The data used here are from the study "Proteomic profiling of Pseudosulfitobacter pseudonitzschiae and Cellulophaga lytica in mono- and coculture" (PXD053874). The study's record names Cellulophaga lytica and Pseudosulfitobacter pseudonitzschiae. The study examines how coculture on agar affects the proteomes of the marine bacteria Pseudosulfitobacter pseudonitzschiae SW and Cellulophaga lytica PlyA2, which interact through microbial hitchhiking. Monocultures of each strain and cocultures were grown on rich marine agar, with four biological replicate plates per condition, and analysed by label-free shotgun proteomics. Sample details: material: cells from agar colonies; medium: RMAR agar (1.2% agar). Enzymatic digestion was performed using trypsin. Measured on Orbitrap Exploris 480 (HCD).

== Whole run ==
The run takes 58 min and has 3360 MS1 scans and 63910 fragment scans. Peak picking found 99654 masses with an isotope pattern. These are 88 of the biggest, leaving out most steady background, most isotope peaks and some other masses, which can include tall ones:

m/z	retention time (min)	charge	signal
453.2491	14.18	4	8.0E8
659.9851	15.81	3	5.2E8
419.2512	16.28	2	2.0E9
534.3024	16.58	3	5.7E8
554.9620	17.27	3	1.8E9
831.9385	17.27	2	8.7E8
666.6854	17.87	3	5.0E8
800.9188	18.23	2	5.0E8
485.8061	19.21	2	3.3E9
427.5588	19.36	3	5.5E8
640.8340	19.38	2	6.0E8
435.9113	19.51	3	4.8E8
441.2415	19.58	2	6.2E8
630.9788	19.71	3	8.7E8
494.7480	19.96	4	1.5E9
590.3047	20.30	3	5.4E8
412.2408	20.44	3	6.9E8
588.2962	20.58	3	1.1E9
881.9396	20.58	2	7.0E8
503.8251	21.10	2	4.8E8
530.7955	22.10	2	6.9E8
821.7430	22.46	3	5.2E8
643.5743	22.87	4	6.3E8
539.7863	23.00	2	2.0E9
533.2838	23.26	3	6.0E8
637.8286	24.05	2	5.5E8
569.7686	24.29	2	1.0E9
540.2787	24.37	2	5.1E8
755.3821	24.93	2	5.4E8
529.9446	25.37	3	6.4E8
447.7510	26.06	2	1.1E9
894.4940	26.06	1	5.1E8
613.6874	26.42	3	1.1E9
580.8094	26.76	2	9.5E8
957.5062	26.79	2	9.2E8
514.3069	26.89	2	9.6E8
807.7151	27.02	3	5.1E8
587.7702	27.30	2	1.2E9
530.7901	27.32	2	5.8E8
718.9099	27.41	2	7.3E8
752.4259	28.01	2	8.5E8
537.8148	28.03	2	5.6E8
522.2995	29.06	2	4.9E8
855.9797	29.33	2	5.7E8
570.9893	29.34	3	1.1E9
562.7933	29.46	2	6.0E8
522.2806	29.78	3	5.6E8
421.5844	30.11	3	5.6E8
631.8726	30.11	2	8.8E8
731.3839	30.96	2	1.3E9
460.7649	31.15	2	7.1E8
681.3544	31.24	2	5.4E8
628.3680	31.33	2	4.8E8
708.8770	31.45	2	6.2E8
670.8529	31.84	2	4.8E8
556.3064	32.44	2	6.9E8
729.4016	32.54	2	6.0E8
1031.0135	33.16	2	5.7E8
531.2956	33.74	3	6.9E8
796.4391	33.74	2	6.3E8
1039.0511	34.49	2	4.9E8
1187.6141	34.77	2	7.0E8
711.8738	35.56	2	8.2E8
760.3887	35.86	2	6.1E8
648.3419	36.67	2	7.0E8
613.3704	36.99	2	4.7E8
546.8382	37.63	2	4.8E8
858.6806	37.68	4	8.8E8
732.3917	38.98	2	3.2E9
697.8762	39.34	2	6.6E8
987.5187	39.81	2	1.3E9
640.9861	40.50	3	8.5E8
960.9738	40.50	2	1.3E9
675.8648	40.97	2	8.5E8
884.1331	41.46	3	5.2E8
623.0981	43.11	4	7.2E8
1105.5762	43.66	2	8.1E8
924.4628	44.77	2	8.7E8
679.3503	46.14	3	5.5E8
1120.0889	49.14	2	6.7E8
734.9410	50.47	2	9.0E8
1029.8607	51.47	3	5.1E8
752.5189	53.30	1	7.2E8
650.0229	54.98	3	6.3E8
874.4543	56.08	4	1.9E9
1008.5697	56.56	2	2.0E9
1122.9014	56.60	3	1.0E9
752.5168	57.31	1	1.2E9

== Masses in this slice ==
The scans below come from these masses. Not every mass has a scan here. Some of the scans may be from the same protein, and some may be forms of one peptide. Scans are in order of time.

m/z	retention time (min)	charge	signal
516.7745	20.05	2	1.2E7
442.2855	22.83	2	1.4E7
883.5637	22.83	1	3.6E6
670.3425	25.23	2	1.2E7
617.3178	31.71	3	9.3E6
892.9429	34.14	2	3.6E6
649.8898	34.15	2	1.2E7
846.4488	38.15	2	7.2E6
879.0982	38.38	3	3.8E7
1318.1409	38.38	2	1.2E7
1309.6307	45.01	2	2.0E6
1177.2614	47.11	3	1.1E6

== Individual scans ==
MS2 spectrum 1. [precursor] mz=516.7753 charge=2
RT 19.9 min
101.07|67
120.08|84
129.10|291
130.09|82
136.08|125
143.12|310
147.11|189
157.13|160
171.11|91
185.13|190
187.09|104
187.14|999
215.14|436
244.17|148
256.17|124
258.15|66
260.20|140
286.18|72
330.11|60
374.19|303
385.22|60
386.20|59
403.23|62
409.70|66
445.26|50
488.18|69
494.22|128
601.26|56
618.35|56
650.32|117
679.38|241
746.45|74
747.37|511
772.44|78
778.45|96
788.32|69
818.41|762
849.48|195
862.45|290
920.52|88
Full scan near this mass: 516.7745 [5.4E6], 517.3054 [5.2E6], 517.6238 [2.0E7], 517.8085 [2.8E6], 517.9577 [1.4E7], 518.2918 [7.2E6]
Interpretation: none found
Several fragments fit a peptide of similar m/z: LAAVYIQQK (2+, m/z 517.31): y1 147.11, b2 185.13, b3 256.17, y3 403.23, y5 679.38, y6 778.45, y7 849.48, y8 920.52

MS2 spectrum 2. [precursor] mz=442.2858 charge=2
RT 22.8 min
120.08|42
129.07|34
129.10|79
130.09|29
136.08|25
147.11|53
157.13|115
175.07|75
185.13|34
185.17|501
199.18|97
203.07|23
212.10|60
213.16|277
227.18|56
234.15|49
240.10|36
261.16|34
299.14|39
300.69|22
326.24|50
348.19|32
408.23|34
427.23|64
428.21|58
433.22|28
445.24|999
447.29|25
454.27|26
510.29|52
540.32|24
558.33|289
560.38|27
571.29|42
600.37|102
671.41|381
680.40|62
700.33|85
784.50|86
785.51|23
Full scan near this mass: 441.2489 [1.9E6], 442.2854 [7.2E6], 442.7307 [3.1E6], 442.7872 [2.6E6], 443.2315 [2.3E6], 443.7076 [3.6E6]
Interpretation: VLIIPNSK
P(correct): 0.99
What each peak is:
- 147.11: y1 +K
- 234.15: y2 +S
- 348.19: y3 +N
- 445.24: y4 +P
- 558.33: y5 +I
- 671.41: y6 +I
- 784.50: y7 +L
- 213.16: b2 +VL
- 326.24: b3 +I
- 129.10: y1-H2O
- 130.09: y1-NH3
- 427.23: y4-H2O
- 428.21: y4-NH3
- 540.32: y5-H2O
- 185.17: a2
- 199.18: internal-LI-CO
- 212.10: internal-PN
- 227.18: internal-LI
- 299.14: internal-PNS

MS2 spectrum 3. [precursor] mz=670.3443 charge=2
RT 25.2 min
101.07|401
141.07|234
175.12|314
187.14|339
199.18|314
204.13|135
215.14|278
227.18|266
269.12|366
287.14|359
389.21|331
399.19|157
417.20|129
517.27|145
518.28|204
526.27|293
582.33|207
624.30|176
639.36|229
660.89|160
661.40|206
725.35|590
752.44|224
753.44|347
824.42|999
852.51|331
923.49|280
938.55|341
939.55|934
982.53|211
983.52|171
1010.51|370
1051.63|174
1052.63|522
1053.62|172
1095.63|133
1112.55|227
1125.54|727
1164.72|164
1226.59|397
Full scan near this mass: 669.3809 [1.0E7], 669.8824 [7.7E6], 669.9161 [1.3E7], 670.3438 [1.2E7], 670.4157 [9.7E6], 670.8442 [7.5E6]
Interpretation: ITDSVVTNFSEK
P(correct): 0.99
What each peak is:
- 624.30: y5
- 725.35: y6 +T
- 824.42: y7 +V
- 923.49: y8 +V
- 1010.51: y9 +S
- 1125.54: y10 +D
- 1226.59: y11 +T
- 215.14: b2 +IT
- 417.20: b4 +DS
- 399.19: b4-H2O
- 187.14: a2
Probably co-isolated: GTQLSVLLHGQGK (2+, m/z 669.38): y2 204.13, b3 287.14, y4 389.21, y5 526.27, y6 639.36, y7 752.44, y9 938.55, y10 1051.63

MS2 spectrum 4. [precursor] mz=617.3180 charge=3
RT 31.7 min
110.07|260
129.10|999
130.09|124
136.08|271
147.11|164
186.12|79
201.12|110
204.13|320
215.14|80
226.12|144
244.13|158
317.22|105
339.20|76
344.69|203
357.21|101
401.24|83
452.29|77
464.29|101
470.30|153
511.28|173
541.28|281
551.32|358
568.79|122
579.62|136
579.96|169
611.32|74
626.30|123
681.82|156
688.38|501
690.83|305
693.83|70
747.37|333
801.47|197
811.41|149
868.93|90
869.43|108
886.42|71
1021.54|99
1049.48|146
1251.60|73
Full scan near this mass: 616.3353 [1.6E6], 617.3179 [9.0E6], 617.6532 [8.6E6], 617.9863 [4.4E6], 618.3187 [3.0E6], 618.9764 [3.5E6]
Interpretation: LDKLEDDGYLHSFLGK
P(correct): 0.99
What each peak is:
- 147.11: y1 +K
- 204.13: y2 +G
- 317.22: y3 +L
- 464.29: y4 +F
- 551.32: y5 +S
- 688.38: y6 +H
- 344.69: y6^2
- 801.47: y7 +L
- 401.24: y7^2
- 1021.54: y9 +GY
- 511.28: y9^2
- 568.79: y10^2 +D
- 1251.60: y11 +D
- 626.30: y11^2
- 690.83: y12^2 +E
- 747.37: y13^2 +L
- 811.41: y14^2 +K
- 541.28: y14^3
- 868.93: y15^2 +D
- 579.62: y15^3
- 357.21: b3 +LDK
- 470.30: b4 +L
- 886.42: b8
- 1049.48: b9 +Y
- 693.83: b12^2 +LHS
- 129.10: y1-H2O
- 130.09: y1-NH3
- 186.12: y2-H2O
- 681.82: y12-H2O^2
- 339.20: b3-H2O
- 452.29: b4-H2O
- 201.12: a2
- 611.32: prec-H2O^3
- 244.13: internal-DK
- 110.07: immonium H
- 136.08: immonium Y
- 579.96: y15^3+i

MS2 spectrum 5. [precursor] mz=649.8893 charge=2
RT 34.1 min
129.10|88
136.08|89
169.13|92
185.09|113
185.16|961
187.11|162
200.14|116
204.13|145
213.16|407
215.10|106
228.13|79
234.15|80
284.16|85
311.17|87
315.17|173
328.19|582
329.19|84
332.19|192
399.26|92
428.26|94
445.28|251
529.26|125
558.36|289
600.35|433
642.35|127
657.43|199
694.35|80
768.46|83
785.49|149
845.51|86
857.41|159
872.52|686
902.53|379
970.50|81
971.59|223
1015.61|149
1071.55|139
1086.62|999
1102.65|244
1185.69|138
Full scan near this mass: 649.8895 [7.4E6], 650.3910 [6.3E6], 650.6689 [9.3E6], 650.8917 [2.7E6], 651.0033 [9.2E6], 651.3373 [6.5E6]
Interpretation: IVDVSQVLLQGK
P(correct): 0.99
What each peak is:
- 204.13: y2 +GK
- 332.19: y3 +Q
- 445.28: y4 +L
- 558.36: y5 +L
- 657.43: y6 +V
- 785.49: y7 +Q
- 872.52: y8 +S
- 971.59: y9 +V
- 1086.62: y10 +D
- 1185.69: y11 +V
- 213.16: b2 +IV
- 328.19: b3 +D
- 642.35: b6 +VSQ
- 129.10: y1-H2O
- 187.11: y2-NH3
- 315.17: y3-NH3
- 428.26: y4-NH3
- 768.46: y7-NH3
- 185.16: a2
- 200.14: internal-QV-CO
- 215.10: internal-VD
- 228.13: internal-QV

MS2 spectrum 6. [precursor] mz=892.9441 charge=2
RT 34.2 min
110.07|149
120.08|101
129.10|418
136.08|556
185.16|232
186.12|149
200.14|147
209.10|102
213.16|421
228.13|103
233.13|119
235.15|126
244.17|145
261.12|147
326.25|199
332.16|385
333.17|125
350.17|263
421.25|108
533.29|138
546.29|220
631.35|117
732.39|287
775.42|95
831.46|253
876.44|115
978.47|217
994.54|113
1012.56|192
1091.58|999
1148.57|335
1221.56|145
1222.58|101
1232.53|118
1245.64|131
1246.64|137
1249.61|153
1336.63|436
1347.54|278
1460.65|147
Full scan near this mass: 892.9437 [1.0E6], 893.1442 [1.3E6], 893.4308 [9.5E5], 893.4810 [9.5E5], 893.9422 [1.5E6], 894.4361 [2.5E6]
Interpretation: VSYVSTGGGAMLESLEGK
P(correct): 0.90
What each peak is:
- 333.17: y3 +EGK
- 533.29: y5 +SL
- 775.42: y7 +LE
- 1148.57: y12
- 1249.61: y13 +T
- 1336.63: y14 +S
- 350.17: b3 +VSY
- 129.10: y1-H2O
- 186.12: y2-H2O
- 332.16: b3-H2O
- 136.08: immonium Y

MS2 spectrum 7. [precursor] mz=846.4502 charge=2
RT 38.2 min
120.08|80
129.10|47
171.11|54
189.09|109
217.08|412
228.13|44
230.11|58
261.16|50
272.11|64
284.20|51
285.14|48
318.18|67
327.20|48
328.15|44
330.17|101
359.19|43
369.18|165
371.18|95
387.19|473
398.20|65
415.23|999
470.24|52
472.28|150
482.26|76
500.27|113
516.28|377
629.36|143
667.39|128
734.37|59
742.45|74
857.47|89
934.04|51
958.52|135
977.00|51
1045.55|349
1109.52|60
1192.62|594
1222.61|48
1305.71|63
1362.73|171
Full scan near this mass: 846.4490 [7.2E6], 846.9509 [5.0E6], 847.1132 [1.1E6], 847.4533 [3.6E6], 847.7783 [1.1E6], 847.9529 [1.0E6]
Interpretation: SEIGIFSTDIITPGNK
P(correct): 0.99
What each peak is:
- 261.16: y2 +NK
- 318.18: y3 +G
- 415.23: y4 +P
- 516.28: y5 +T
- 629.36: y6 +I
- 742.45: y7 +I
- 857.47: y8 +D
- 958.52: y9 +T
- 1045.55: y10 +S
- 1192.62: y11 +F
- 1305.71: y12 +I
- 1362.73: y13 +G
- 217.08: b2 +SE
- 330.17: b3 +I
- 387.19: b4 +G
- 500.27: b5 +I
- 734.37: b7 +FS
- 129.10: y1-H2O
- 398.20: y4-NH3
- 369.18: b4-H2O
- 482.26: b5-H2O
- 189.09: a2
- 359.19: a4
- 472.28: a5
- 171.11: internal-IG
- 284.20: internal-IGI
- 120.08: immonium F

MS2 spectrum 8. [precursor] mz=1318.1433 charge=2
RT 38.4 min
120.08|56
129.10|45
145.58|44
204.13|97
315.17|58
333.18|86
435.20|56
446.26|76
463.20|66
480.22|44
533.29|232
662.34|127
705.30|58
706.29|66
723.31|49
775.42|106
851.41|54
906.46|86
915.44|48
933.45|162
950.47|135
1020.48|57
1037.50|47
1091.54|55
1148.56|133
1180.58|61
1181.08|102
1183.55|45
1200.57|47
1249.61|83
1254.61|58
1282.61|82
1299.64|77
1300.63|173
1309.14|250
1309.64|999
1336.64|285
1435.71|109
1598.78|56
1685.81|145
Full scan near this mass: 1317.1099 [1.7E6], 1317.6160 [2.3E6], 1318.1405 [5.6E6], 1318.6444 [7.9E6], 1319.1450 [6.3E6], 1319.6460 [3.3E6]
Compared with scan 6, this peptide measures about 850.40 Da heavier. Recurring here: that scan's y3, y5, y7, y12, y13 and y14. Moved by the same mass: scan 6's b3 to 1200.57 (b10 here).
Interpretation: QFGFQDKVSYVSTGGGAMLESLEGK
P(correct): 0.99
What each peak is:
- 204.13: y2 +GK
- 333.18: y3 +E
- 446.26: y4 +L
- 533.29: y5 +S
- 662.34: y6 +E
- 775.42: y7 +L
- 906.46: y8 +M
- 1091.54: y11 +GGA
- 1148.56: y12 +G
- 1249.61: y13 +T
- 1336.64: y14 +S
- 1435.71: y15 +V
- 1598.78: y16 +Y
- 1685.81: y17 +S
- 1180.58: y23^2
- 480.22: b4
- 723.31: b6 +QD
- 851.41: b7 +K
- 950.47: b8 +V
- 1037.50: b9 +S
- 1200.57: b10 +Y
- 1299.64: b11 +V
- 129.10: y1-H2O
- 315.17: y3-H2O
- 463.20: b4-NH3
- 705.30: b6-H2O
- 706.29: b6-NH3
- 933.45: b8-NH3
- 1020.48: b9-NH3
- 1183.55: b10-NH3
- 1282.61: b11-NH3
- 1309.14: prec-H2O^2
- 1309.64: prec-NH3^2
- 120.08: immonium F
- 1181.08: y23^2+i

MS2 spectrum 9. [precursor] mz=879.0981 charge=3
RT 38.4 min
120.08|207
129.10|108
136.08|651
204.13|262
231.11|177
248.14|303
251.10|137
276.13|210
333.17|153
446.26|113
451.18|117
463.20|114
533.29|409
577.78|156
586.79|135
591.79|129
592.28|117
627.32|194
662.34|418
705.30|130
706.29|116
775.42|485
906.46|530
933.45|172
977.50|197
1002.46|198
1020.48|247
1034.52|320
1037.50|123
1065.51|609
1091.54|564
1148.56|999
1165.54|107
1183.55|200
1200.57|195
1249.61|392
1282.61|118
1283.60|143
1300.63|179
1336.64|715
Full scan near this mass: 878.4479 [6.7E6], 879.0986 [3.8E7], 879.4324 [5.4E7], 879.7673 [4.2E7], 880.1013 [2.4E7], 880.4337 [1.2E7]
Same neutral mass as scan 8, in a different charge state and at about the same time. The peaks in common include scan 8's y5, y6, y7, y8, y11, y12, y13 and y14.
Interpretation: QFGFQDKVSYVSTGGGAMLESLEGK
P(correct): 0.99
What each peak is:
- 204.13: y2 +GK
- 446.26: y4 +LE
- 533.29: y5 +S
- 662.34: y6 +E
- 775.42: y7 +L
- 906.46: y8 +M
- 977.50: y9 +A
- 1034.52: y10 +G
- 1091.54: y11 +G
- 1148.56: y12 +G
- 1249.61: y13 +T
- 1336.64: y14 +S
- 276.13: b2 +QF
- 1037.50: b9
- 1200.57: b10 +Y
- 129.10: y1-H2O
- 463.20: b4-NH3
- 705.30: b6-H2O
- 706.29: b6-NH3
- 933.45: b8-NH3
- 1020.48: b9-NH3
- 1183.55: b10-NH3
- 591.79: b10-H2O^2
- 592.28: b10-NH3^2
- 1282.61: b11-NH3
- 248.14: a2
- 251.10: internal-SY
- 120.08: immonium F
- 136.08: immonium Y
- 1283.60: b11-NH3+i

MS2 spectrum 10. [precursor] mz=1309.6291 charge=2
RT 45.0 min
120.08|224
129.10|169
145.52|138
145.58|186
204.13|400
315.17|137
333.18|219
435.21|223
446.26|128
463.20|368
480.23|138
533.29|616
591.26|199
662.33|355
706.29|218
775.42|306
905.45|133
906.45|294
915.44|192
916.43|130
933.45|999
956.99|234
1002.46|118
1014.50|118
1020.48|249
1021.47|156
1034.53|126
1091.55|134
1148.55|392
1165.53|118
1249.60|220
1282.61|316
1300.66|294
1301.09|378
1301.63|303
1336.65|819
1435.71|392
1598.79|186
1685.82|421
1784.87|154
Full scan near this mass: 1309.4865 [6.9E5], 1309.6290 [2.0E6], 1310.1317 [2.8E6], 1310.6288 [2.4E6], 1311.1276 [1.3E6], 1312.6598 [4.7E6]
Against scan 8, the neutral mass is about 17.03 Da lighter. Shared peaks include scan 8's y8, y11, y12, y13, y14, y15, y16 and y17. Shifted by that mass: scan 8's b4 to 463.20, b6 to 706.29, b8 to 933.45, b9 to 1020.48, b11 to 1282.61.
Interpretation: [-17.0265]-QFGFQDKVSYVSTGGGAMLESLEGK
P(correct): 0.99
What each peak is:
- 204.13: y2 +GK
- 333.18: y3 +E
- 446.26: y4 +L
- 533.29: y5 +S
- 662.33: y6 +E
- 775.42: y7 +L
- 906.45: y8 +M
- 1034.53: y10 +GA
- 1091.55: y11 +G
- 1148.55: y12 +G
- 1249.60: y13 +T
- 1336.65: y14 +S
- 1435.71: y15 +V
- 1598.79: y16 +Y
- 1685.82: y17 +S
- 1784.87: y18 +V
- 956.99: y19^2 +K
- 1014.50: y20^2 +D
- 463.20: b4
- 591.26: b5 +Q
- 706.29: b6 +D
- 933.45: b8 +KV
- 1020.48: b9 +S
- 1282.61: b11 +YV
- 129.10: y1-H2O
- 315.17: y3-H2O
- 915.44: b8-H2O
- 916.43: b8-NH3
- 1002.46: b9-H2O
- 1165.53: b10-H2O
- 435.21: a4
- 905.45: a8
- 480.23: internal-FGFQ
- 120.08: immonium F

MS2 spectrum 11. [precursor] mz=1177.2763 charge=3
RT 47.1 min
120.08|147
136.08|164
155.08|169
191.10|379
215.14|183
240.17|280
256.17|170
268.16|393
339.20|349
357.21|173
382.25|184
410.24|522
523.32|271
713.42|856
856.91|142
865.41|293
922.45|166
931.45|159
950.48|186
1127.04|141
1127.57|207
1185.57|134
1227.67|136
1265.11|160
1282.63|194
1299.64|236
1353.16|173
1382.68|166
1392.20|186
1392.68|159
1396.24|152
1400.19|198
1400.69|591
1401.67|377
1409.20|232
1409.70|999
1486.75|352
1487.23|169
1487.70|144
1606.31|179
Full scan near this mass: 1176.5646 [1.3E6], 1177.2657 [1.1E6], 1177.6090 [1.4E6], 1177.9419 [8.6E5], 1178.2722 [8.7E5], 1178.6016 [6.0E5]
Interpretation: QFGFQDKVSYVSTGGGAMLESLEGKSLPGIAAITA
P(correct): 0.60
Alternatives: anything else (prob. 0.40)
What each peak is:
- 191.10: y2 +TA
- 713.42: y8
- 950.48: b8
- 1299.64: b11 +SYV
- 1487.70: b13 +ST
- 865.41: b17^2
- 1409.20: b27^2
- 357.21: y4-H2O
- 1282.63: b11-NH3
- 856.91: b17-NH3^2
- 1400.19: b27-H2O^2
- 1400.69: b27-NH3^2
- 256.17: internal-IAA
- 268.16: internal-LPG
- 339.20: internal-PGIA
- 410.24: internal-PGIAA
- 523.32: internal-PGIAAI
- 120.08: immonium F
- 136.08: immonium Y

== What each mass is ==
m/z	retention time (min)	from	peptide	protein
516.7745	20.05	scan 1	unassigned	-
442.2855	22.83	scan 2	VLIIPNSK	MscS Mechanosensitive ion channel (F0RHS6)
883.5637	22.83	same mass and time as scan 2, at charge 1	VLIIPNSK	MscS Mechanosensitive ion channel (F0RHS6)
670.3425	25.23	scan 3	ITDSVVTNFSEK	MscS Mechanosensitive ion channel (F0RHS6)
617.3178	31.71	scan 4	LDKLEDDGYLHSFLGK	Putative transcription regulator (F0RDC0)
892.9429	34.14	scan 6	VSYVSTGGGAMLESLEGK	pgk
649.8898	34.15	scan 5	IVDVSQVLLQGK	Putative transcription regulator (F0RDC0)
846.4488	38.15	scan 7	SEIGIFSTDIITPGNK	MscS Mechanosensitive ion channel (F0RHS6)
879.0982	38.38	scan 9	QFGFQDKVSYVSTGGGAMLESLEGK	pgk
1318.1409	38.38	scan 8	QFGFQDKVSYVSTGGGAMLESLEGK	pgk
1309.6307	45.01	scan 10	[-17.0265]-QFGFQDKVSYVSTGGGAMLESLEGK	pgk
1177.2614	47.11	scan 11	QFGFQDKVSYVSTGGGAMLESLEGKSLPGIAAITA (uncertain)	pgk, if the peptide is right

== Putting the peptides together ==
- Scans 2, 3 and 7: 3 peptides of MscS Mechanosensitive ion channel (Celly_0350, F0RHS6). These scans cover residues 142-177 of its 277 residues.
- Scans 4 and 5: 2 peptides of Putative transcription regulator (Celly_3045, F0RDC0). These scans cover residues 46-61 and 109-120 of its 126 residues.
- Scans 6, 8, 9 and 10: 2 peptides of Phosphoglycerate kinase (pgk, F0RHC6). These scans cover residues 362-386 of its 396 residues. Scan 11 may belong here too.